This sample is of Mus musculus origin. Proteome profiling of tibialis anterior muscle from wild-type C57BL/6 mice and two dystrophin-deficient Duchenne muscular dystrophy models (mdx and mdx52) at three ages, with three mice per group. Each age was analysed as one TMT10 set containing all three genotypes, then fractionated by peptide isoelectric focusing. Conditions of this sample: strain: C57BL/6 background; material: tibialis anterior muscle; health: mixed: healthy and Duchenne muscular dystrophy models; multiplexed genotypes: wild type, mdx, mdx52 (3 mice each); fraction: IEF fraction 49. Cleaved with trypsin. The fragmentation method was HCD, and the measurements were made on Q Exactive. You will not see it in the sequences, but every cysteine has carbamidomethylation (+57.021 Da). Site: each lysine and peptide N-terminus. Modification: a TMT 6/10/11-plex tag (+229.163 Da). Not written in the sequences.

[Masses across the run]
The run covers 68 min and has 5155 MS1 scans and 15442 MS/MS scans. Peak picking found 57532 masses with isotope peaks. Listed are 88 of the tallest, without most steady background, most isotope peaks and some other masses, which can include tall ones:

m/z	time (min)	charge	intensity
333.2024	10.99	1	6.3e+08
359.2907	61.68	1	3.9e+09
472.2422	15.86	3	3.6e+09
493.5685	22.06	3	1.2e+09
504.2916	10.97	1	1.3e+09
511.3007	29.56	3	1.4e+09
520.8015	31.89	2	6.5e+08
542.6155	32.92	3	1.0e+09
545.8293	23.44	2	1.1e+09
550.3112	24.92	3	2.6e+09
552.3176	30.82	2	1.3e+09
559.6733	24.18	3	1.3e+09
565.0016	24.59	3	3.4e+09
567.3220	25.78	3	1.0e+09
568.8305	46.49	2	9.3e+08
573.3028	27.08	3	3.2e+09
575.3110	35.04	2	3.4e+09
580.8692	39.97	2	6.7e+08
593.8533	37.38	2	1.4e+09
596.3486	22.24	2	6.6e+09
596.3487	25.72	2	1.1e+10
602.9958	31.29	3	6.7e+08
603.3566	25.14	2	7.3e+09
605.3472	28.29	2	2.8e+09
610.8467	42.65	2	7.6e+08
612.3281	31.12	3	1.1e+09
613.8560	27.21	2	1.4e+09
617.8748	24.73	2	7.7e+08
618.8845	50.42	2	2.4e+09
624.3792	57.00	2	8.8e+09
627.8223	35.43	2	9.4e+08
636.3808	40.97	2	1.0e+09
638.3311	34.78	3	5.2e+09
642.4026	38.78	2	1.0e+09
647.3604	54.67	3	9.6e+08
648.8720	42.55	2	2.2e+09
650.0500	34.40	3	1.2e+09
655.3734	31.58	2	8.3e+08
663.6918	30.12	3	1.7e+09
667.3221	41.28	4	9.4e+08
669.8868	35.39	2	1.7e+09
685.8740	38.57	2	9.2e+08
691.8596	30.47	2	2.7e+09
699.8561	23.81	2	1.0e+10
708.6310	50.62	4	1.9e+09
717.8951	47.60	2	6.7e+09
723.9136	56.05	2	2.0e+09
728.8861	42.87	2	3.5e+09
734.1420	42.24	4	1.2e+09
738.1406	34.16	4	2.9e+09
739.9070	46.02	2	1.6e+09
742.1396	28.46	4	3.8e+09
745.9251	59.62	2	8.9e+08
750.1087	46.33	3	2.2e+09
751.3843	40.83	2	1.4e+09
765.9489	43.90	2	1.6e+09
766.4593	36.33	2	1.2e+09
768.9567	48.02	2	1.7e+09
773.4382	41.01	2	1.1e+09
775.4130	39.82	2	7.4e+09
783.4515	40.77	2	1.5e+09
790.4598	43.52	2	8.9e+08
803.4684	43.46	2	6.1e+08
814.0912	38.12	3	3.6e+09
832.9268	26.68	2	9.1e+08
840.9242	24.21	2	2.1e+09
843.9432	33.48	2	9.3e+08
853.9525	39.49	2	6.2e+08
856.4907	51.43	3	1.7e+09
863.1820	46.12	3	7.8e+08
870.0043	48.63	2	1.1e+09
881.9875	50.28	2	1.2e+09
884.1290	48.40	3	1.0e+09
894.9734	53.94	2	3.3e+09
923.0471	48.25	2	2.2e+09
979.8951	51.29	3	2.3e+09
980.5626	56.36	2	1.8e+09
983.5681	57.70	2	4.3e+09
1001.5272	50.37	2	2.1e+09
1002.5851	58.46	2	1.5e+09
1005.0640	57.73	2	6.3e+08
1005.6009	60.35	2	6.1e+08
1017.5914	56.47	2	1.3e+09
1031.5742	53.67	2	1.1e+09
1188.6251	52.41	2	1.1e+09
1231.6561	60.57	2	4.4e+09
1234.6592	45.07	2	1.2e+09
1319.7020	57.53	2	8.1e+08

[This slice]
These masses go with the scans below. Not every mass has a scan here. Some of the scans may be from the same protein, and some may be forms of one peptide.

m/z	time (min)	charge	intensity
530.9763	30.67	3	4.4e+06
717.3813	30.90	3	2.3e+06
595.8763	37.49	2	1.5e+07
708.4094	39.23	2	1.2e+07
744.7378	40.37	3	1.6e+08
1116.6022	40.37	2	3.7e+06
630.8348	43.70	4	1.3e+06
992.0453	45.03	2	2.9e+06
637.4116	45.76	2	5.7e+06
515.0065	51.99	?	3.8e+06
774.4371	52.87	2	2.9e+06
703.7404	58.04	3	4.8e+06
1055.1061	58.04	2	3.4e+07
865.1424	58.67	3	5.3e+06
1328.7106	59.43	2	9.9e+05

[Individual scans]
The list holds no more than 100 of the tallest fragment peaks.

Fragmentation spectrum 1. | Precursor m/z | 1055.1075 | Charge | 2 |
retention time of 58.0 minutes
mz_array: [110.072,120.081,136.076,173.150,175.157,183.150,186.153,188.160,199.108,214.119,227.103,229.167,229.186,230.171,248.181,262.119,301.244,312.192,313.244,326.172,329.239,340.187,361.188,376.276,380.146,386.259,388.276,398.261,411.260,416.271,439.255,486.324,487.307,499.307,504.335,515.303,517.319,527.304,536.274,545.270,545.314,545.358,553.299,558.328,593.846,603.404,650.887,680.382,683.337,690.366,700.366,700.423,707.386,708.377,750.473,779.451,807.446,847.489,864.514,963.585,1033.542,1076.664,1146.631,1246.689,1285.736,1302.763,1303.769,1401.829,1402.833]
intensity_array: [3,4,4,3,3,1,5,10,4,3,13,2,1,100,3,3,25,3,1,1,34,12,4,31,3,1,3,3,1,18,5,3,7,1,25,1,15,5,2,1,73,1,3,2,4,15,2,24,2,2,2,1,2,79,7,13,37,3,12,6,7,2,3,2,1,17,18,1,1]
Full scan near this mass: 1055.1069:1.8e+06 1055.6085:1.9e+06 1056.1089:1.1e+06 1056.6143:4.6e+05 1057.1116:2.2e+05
Fragment annotation:
y1 +K	376.276
y2 +Q	504.335
y3 +V	603.404
y4 +F	750.473
y5 +N	864.514
y6 +V	963.585
y7 +I	1076.664
y9 +PE	1302.763
y10 +V	1401.829
b1 +V	329.239
b2 +S	416.271
b3 +E	545.314
b4 +Y	708.377
b5 +V	807.446
b7 +PE	1033.542
b8 +I	1146.631
y2-H2O	486.324
y2-NH3	487.307
y9-NH3	1285.736
b2-H2O	398.261
b3-H2O	527.304
b4-H2O	690.366
a1	301.244
a2	388.276
a3	517.319
a4	680.382
a5	779.451
int PE-CO	199.108
int VN	214.119
int PE	227.103
int NF	262.119
int VPE	326.172
int PEI	340.187
int VNF	361.188
int SEY	380.146
int VPEI	439.255
int PEIVN	553.299
int PEIVNF	700.366
imm F	120.081
imm Y	136.076
intact tag	230.171
y9 isotope	1303.769
y10 isotope	1402.833
Suggested sequence: VSEYVPEIVNFVQK
P(correct): 0.99
Source protein: Cysteine--tRNA ligase, cytoplasmic (Cars1, Q9ER72)

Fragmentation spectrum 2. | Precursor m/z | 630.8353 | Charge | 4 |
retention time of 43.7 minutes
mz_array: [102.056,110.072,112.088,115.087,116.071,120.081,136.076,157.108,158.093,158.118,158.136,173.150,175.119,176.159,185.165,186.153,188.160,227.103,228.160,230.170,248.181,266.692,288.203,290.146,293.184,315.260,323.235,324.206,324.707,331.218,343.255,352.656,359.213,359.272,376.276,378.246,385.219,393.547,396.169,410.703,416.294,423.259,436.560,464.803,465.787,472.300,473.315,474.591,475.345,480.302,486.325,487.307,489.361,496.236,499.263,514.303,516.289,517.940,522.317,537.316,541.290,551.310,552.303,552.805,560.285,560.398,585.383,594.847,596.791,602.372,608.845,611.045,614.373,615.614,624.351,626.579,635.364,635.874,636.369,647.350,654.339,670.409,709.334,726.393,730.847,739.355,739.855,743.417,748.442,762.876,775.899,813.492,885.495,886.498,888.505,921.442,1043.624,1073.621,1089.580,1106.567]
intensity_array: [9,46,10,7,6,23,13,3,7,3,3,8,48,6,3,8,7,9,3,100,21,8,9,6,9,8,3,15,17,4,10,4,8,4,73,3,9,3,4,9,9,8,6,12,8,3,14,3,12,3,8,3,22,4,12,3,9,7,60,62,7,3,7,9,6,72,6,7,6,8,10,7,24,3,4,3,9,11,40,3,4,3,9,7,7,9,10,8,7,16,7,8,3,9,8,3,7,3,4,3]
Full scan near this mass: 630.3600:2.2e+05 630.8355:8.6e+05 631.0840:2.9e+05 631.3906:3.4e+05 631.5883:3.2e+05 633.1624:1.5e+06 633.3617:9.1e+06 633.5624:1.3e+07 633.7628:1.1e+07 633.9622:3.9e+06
Fragment annotation:
y1 +R	175.119
y2 +I	288.203
y4 +NN	516.289
y6 +NL	743.417
y12++	739.355
b1 +I	343.255
b4++ +KNN	464.803
b5 +D	1043.624
b5++	522.317
b7++ +PE	635.364
y1-H2O	157.108
y1-NH3	158.093
y3-NH3	385.219
y4-NH3	499.263
y6-NH3	726.393
y8-H2O++	496.236
a1	315.260
p-NH3++++	626.579
imm E	102.056
imm R-NH3	112.088
intact tag	230.170
y12++ isotope	739.855
Suggested sequence: IKNNDPELEEVNLNNIR and a calcium ion in place of two protons (+37.947 Da), position not fixed by the fragments
P(correct): 0.90
Source protein: Tropomodulin-1 (Tmod1, P49813)

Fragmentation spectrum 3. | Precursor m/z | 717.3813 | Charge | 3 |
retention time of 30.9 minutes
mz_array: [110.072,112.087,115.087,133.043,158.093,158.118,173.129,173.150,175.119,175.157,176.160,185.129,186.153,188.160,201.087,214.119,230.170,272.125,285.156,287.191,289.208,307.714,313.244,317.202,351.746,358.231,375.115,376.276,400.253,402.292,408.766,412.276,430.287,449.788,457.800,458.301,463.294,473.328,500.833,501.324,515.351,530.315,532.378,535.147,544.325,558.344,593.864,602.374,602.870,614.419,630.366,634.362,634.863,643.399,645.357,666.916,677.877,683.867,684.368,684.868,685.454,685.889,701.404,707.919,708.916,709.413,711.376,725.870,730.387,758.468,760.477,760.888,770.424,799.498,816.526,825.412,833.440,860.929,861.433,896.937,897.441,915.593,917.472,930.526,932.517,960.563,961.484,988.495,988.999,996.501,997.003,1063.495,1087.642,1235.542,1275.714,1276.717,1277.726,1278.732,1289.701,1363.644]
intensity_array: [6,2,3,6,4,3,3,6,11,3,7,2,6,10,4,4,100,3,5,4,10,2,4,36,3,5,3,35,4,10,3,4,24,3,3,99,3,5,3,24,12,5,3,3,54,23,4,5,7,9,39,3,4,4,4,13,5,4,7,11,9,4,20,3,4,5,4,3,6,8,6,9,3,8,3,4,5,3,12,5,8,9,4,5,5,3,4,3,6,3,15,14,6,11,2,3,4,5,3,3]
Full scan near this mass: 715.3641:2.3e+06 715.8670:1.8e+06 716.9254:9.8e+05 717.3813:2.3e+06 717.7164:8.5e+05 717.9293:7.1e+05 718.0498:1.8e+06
Fragment annotation:
y1 +K	376.276
y2 +R	532.378
y4++ +AV	351.746
y5 +N	816.526
y5++	408.766
y6 +V	915.593
y6++	458.301
y8 +GD	1087.642
y8++	544.325
y10 +SD	1289.701
y10++	645.357
y12++ +AC	760.888
y13++ +E	825.412
y14++ +A	860.929
y15++ +L	917.472
b1 +S	317.202
b2 +L	430.287
b3 +A	501.324
b4 +E	630.366
b5 +A	701.404
b6 +C	861.433
b8 +SD	1063.495
b10 +GD	1235.542
y2-NH3	515.351
y3-NH3	614.419
y3-NH3++	307.714
y4-NH3	685.454
y5-NH3	799.498
y5-NH3++	400.253
y6-NH3++	449.788
b2-H2O	412.276
a1	289.208
a2	402.292
a3	473.328
a4	602.374
a6	833.440
p-H2O+++	711.376
int LA	185.129
int AE	201.087
int VN	214.119
int AEA	272.125
int VNA	285.156
int SDGD	375.115
imm R-NH3	112.087
imm C(cam)	133.043
intact tag	230.170
Suggested sequence: SLAEACSDGDVNAVRK
P(correct): 0.99
Source protein: Ankyrin repeat and KH domain containing 1 (Ankhd1, E9PUR0)

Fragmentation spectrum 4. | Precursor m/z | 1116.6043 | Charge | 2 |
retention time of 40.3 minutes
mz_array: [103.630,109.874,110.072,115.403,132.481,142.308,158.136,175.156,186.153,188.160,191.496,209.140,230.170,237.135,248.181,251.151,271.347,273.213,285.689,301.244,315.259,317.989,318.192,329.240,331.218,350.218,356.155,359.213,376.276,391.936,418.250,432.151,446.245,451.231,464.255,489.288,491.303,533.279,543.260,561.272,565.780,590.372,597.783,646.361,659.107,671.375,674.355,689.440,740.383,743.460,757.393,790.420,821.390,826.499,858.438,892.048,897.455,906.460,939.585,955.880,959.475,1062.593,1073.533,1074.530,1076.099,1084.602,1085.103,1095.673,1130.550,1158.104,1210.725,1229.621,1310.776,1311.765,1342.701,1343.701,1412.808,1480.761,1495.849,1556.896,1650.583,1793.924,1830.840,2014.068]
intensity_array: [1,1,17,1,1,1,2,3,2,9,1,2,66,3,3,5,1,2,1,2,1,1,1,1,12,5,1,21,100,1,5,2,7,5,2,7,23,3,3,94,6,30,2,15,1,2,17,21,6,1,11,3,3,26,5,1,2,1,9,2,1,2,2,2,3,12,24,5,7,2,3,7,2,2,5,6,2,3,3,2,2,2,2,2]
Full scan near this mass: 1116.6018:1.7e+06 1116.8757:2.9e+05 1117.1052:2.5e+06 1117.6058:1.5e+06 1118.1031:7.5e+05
Fragment annotation:
y1 +K	376.276
y2 +D	491.303
y3 +V	590.372
y4 +V	689.440
y5 +H	826.499
y6 +I	939.585
y8 +GV	1095.673
b1 +E	359.213
b2 +S	446.245
b3 +D	561.272
b4 +I	674.355
b5 +M[Oxidation]	821.390
b3-H2O	543.260
b5-CH4SO	757.393
b6-CH4SO	858.438
b8-CH4SO	1073.533
b9-CH4SO	1130.550
b10-CH4SO	1229.621
b11-CH4SO	1342.701
a1	331.218
a2	418.250
a3	533.279
a4	646.361
p-CH4SO++	1084.602
int HV-CO	209.140
int HV	237.135
int IH	251.151
int VIH	350.218
int HVVD	451.231
imm H	110.072
intact tag	230.170
b8-CH4SO isotope	1074.530
p-CH4SO++ isotope	1085.103
b11-CH4SO isotope	1343.701
Suggested sequence: ESDIM[Oxidation]TTNGVIHVVDK
P(correct): 0.99
Source protein: Periostin (Postn, Q62009)

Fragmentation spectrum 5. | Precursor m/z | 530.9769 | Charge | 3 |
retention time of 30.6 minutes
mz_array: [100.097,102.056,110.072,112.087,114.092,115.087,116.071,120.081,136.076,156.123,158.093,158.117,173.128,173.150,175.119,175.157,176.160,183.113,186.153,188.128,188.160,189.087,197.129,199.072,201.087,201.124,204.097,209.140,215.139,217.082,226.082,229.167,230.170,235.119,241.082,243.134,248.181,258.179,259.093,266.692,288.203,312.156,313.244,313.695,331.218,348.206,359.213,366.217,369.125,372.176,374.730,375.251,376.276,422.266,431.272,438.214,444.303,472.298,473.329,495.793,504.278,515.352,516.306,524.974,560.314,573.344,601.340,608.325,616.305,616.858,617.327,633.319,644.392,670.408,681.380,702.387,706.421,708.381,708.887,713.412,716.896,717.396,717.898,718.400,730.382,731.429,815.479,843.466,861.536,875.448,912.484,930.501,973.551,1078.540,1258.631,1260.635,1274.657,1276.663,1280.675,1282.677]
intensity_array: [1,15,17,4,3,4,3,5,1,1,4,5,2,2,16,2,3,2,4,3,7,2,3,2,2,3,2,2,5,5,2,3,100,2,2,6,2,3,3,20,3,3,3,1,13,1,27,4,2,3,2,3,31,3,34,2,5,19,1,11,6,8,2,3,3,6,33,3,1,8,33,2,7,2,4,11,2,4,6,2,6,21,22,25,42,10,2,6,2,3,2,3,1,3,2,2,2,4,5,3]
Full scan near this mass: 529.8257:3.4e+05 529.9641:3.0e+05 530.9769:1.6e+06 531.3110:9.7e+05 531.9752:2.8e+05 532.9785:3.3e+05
Fragment annotation:
y1 +R	175.119
y4++ +KSE	374.730
y5 +L	861.536
y5++	431.272
y6++ +E	495.793
y7++ +E	560.314
y8++ +I	616.858
b1 +E	359.213
b2 +I	472.298
b3 +E	601.340
b4 +E	730.382
b5 +L	843.466
y1-NH3	158.093
y4-NH3	731.429
y4-NH3++	366.217
y5-H2O++	422.266
y6-NH3	973.551
a1	331.218
a2	444.303
a3	573.344
a4	702.387
p-H2O+++	524.974
int IEE	372.176
imm E	102.056
imm R-NH3	112.087
intact tag	230.170
Suggested sequence: EIEELKSER
P(correct): 0.98
Source protein: Male-specific lethal 1 homolog (Msl1, Q6PDM1)

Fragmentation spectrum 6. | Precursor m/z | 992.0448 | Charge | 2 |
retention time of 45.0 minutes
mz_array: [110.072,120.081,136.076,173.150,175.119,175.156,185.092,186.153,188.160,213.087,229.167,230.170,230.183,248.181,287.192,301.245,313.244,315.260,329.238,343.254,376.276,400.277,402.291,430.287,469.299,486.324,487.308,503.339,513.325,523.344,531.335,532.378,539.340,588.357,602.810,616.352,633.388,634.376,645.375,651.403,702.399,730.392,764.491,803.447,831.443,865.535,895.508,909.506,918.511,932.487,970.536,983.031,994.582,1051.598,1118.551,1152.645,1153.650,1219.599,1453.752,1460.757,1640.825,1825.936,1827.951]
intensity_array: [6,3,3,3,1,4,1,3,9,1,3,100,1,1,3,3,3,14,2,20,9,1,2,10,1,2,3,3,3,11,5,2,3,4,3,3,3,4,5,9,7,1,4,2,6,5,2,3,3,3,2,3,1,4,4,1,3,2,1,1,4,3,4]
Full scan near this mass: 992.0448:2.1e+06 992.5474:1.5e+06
Fragment annotation:
y2 +KF	523.344
y3 +Q	651.403
y4 +L	764.491
y5 +T	865.535
y6 +E	994.582
y7 +G	1051.598
y8 +T	1152.645
y14	1640.825
b1 +I	343.254
b2 +S	430.287
b3 +T	531.335
b4 +G	588.357
b5 +G	645.375
b6 +G	702.399
b7 +E	831.443
b8 +T	932.487
b10 +GE	1118.551
b11 +T	1219.599
b14++ +LQK	909.506
y3-H2O	633.388
y3-NH3	634.376
b3-H2O	513.325
a1	315.260
a2	402.291
a3	503.339
a7	803.447
p-H2O++	983.031
int QK	486.324
imm F	120.081
intact tag	230.170
Suggested sequence: ISTGGGETGETLQKF
P(correct): 0.99
Source protein: Periostin (Postn, Q62009)

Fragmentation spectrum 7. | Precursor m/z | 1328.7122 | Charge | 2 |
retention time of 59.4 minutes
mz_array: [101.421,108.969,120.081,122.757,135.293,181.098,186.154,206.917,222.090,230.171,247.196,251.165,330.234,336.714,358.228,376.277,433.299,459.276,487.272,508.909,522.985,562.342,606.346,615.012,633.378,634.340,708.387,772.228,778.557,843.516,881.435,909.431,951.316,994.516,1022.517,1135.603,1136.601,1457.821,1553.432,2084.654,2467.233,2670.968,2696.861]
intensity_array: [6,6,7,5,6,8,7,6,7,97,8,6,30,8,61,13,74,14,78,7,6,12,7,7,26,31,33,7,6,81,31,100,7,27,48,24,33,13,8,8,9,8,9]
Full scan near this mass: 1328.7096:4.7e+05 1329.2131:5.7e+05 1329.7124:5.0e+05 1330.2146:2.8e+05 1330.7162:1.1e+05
Fragment annotation:
y1 +K	376.277
y2 +G	433.299
y3 +E	562.342
y4 +A	633.378
y6 +PL	843.516
b1 +Q	358.228
b2 +E	487.272
b3 +F	634.340
b5 +GW[Dioxidation]	909.431
b6 +I	1022.517
b7 +I	1135.603
y12-CH4SO	1457.821
a1	330.234
a2	459.276
a3	606.346
a5	881.435
a6	994.516
imm F	120.081
intact tag	230.171
b7 isotope	1136.601
Suggested sequence: QEFGW[Dioxidation]IIPTLM[Oxidation]GYPLAEGK
P(correct): 0.85
Competing matches: QEFGW[Dioxidation]IIP[Oxidation]TLMGYPLAEGK (0.05)
Source protein: Carboxylesterase 1D (Ces1d, Q8VCT4)

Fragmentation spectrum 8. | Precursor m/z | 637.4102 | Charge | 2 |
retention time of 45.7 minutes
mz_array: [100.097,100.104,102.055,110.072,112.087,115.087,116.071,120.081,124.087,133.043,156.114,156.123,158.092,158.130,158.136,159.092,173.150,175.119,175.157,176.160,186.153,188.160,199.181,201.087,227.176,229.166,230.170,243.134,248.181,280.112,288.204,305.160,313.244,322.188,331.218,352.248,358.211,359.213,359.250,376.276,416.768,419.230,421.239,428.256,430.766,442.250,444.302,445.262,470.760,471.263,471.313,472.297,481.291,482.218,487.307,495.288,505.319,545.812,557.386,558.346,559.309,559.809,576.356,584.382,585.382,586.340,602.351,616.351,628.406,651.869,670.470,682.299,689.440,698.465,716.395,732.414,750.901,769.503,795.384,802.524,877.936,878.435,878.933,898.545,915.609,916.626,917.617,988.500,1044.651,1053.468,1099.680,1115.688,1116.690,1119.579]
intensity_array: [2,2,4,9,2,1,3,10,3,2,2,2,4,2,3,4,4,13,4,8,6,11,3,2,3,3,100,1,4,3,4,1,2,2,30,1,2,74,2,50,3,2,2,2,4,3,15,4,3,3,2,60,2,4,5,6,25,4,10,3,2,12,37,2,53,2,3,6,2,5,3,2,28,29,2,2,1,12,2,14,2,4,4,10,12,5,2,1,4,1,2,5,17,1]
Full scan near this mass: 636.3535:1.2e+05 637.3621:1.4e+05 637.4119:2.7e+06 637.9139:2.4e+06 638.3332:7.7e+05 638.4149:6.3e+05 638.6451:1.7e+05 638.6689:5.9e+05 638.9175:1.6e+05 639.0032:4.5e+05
Fragment annotation:
y1 +K	376.276
y2 +E	505.319
y3 +A	576.356
y4 +L	689.440
y5 +L	802.524
y6 +L	915.609
b1 +E	359.213
b2 +L	472.297
b3 +L	585.382
b4 +L	698.465
b5 +A	769.503
b6 +E	898.545
y1-NH3	359.250
y2-H2O	487.307
y3-H2O	558.346
a1	331.218
a2	444.302
a3	557.386
a4	670.470
p-H2O++	628.406
int LL-CO	199.181
int AE	201.087
int LL	227.176
imm E	102.055
intact tag	230.170
Suggested sequence: ELLLAEK
P(correct): 0.50
Competing matches: ELLIAEK (0.50)
Source protein: Meiotic recombination protein REC8 homolog (Rec8, Q8C5S7) (or a close relative)
Probable second peptide in the scan: GKSEEELAECFR/3 at m/z 638.34, with y1 175.119, y2 322.188, y3 482.218, y5 682.299, y6 795.384, y8 1053.468

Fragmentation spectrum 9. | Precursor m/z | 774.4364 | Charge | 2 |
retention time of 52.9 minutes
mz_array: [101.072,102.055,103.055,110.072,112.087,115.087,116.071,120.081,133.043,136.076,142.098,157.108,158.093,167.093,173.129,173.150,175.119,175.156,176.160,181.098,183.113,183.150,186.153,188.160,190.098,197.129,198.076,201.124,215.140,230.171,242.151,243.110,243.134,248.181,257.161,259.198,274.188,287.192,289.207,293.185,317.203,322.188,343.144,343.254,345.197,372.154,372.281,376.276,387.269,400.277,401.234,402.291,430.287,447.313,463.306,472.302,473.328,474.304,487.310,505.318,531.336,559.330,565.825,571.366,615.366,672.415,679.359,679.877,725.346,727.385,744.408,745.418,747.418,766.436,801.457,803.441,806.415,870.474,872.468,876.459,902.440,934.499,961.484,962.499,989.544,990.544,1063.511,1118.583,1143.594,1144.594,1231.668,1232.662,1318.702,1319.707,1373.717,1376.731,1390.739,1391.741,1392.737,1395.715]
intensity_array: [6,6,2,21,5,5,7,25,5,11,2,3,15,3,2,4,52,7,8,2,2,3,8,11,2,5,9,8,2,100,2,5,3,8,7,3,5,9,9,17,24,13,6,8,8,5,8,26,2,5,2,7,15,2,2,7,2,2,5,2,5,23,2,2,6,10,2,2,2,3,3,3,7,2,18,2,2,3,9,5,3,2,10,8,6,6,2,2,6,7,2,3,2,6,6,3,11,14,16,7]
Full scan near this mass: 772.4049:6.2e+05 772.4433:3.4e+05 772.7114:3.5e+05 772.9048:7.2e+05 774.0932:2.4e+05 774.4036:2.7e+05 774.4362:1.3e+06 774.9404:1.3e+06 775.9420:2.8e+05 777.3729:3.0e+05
Fragment annotation:
y1 +R	175.119
y2 +V	274.188
y3 +I	387.269
y4 +S	474.304
y6 +CL	747.418
y7 +E	876.459
y8 +L	989.544
y9 +E	1118.583
y10 +I	1231.668
b1 +S	317.203
b2 +I	430.287
b3 +E	559.330
b4 +L	672.415
b5 +E	801.457
b6 +C	961.484
y1-H2O	157.108
y1-NH3	158.093
y2-NH3	257.161
b8-H2O	1143.594
a1	289.207
a2	402.291
a3	531.336
imm E	102.055
imm R-NH3	112.087
imm C(cam)	133.043
intact tag	230.171
y8 isotope	990.544
b8-H2O isotope	1144.594
y10 isotope	1232.662
Suggested sequence: SIELECLSIVR
P(correct): 0.99
Source protein: E3 ubiquitin-protein ligase PDZRN3 (Pdzrn3, Q69ZS0)

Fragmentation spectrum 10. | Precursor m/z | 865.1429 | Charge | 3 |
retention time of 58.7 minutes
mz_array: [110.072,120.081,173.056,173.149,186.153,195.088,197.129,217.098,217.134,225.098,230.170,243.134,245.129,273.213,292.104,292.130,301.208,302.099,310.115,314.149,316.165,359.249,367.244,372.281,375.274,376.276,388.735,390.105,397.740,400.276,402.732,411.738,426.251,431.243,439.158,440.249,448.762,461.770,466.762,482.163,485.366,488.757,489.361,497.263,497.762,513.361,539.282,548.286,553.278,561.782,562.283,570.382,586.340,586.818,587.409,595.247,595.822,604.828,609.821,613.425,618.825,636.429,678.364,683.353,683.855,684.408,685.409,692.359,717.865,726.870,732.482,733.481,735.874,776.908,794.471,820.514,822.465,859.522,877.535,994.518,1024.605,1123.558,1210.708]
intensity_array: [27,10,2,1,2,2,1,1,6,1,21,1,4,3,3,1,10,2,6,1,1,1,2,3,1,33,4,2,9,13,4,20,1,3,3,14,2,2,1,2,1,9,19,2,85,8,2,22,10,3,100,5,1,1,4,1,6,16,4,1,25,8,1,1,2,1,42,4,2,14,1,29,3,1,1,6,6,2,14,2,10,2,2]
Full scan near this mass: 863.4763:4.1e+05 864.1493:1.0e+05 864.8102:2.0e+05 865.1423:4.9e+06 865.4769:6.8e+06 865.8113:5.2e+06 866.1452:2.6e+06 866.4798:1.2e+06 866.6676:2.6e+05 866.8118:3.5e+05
Fragment annotation:
y1 +K	376.276
y2 +L	489.361
y3 +F	636.429
y4 +P	733.481
y4++	367.244
y5 +S	820.514
y6 +G	877.535
y7 +F	1024.605
y9 +SV	1210.708
b1 +A	301.208
b2 +V	400.276
b3 +I	513.361
b4 +G	570.382
b5 +D	685.409
b6 +H	822.465
b6++	411.738
b7++ +G	440.249
b8 +D	994.518
b8++	497.762
b9 +E	1123.558
b9++	562.283
b10++ +I	618.825
b11++ +F	692.359
b12++ +S	735.874
y1-NH3	359.249
y6-H2O	859.522
b6-H2O++	402.732
b7-H2O++	431.243
b8-H2O++	488.757
b9-H2O++	553.278
b10-H2O++	609.821
b11-H2O++	683.353
b12-H2O++	726.870
a1	273.213
a2	372.281
a3	485.366
a6	794.471
int GD	173.056
int HG	195.088
int PF-CO	217.134
int EI	243.134
int PF	245.129
int FGS	292.130
int GDE	302.099
int GDH	310.115
int HGDE	439.158
imm H	110.072
imm F	120.081
intact tag	230.170
b11-H2O++ isotope	683.855
Suggested sequence: AVIGDHGDEIFSVFGSPFLK
P(correct): 0.99
Source protein: Carboxylesterase 1D (Ces1d, Q8VCT4)

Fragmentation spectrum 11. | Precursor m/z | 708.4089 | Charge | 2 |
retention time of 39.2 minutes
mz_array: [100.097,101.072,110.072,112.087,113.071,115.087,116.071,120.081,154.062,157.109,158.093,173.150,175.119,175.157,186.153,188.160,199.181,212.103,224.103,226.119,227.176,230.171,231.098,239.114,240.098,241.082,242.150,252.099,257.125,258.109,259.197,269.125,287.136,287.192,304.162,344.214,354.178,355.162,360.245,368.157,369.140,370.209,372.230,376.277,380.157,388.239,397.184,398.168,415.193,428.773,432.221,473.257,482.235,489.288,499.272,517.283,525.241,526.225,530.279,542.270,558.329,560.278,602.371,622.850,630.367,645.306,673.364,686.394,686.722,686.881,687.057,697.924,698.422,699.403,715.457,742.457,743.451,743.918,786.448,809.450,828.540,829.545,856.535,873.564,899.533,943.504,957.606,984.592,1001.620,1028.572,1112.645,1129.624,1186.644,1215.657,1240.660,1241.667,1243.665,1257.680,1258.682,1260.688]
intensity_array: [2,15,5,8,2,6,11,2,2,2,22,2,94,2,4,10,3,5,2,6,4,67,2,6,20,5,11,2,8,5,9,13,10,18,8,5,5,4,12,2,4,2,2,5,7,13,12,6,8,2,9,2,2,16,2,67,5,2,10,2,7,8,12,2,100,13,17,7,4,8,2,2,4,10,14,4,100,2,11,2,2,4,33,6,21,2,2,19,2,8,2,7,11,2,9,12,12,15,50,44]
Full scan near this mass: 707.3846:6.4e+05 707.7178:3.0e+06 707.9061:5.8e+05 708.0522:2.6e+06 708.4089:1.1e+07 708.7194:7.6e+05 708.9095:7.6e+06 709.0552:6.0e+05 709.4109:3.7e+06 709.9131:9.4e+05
Fragment annotation:
y1 +R	175.119
y2 +E	304.162
y3 +Q	432.221
y4 +Q	560.278
y5 +L	673.364
y6 +L	786.448
y7 +L	899.533
y8 +E	1028.572
y9 +T	1129.624
b1 +G	287.192
b2 +T	388.239
b3 +E	517.283
b4 +L	630.367
b5 +L	743.451
b6 +L	856.535
b7 +Q	984.592
b8 +Q	1112.645
y1-H2O	157.109
y1-NH3	158.093
y2-NH3	287.136
y3-NH3	415.193
y4-H2O	542.270
b3-H2O	499.272
a1	259.197
a2	360.245
a3	489.288
a4	602.371
a5	715.457
a6	828.540
p-H2O++	699.403
int LL-CO	199.181
int LL	227.176
int TE	231.098
int QE-H2O	240.098
int LQ	242.150
int QQ	257.125
int QE	258.109
int LQQ	370.209
imm Q	101.072
imm R-NH3	112.087
intact tag	230.171
Suggested sequence: GTELLLQQER
P(correct): 0.99
Source protein: Leucyl-cystinyl aminopeptidase (Lnpep, Q8C129)

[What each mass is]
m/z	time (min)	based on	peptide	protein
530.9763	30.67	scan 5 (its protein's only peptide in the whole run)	EIEELKSER	Msl1 (rests on one peptide)
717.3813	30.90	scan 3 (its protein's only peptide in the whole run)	SLAEACSDGDVNAVRK	Ankhd1 (rests on one peptide)
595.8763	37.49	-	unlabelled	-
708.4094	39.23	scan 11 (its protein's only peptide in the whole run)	GTELLLQQER	Lnpep (rests on one peptide)
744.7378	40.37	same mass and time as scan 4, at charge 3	ESDIM[Oxidation]TTNGVIHVVDK	Postn
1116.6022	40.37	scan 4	ESDIM[Oxidation]TTNGVIHVVDK	Postn
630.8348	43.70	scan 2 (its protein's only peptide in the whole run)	IKNNDPELEEVNLNNIR + a calcium ion in place of two protons (+37.947 Da) (site open)	Tmod1 (rests on one peptide)
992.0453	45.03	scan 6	ISTGGGETGETLQKF	Postn
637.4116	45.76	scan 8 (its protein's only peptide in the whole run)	ELLLAEK (I or L uncertain)	Rec8 (or a close relative) (rests on one peptide)
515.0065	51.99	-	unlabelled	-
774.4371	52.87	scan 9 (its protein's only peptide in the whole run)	SIELECLSIVR	Pdzrn3 (rests on one peptide)
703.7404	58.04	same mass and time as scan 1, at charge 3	VSEYVPEIVNFVQK	Cars1
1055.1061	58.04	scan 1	VSEYVPEIVNFVQK	Cars1
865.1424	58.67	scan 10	AVIGDHGDEIFSVFGSPFLK	Ces1d
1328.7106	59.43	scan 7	QEFGW[Dioxidation]IIPTLM[Oxidation]GYPLAEGK (site uncertain)	Ces1d

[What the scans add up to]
- Scans 4 and 6: 2 peptides of Periostin (Postn, Q62009). These scans cover residues 613-628 and 767-781 of its 838 residues.
- Scans 7 and 10: 2 peptides of Carboxylesterase 1D (Ces1d, Q8VCT4). These scans cover residues 352-370 and 461-480 of its 565 residues.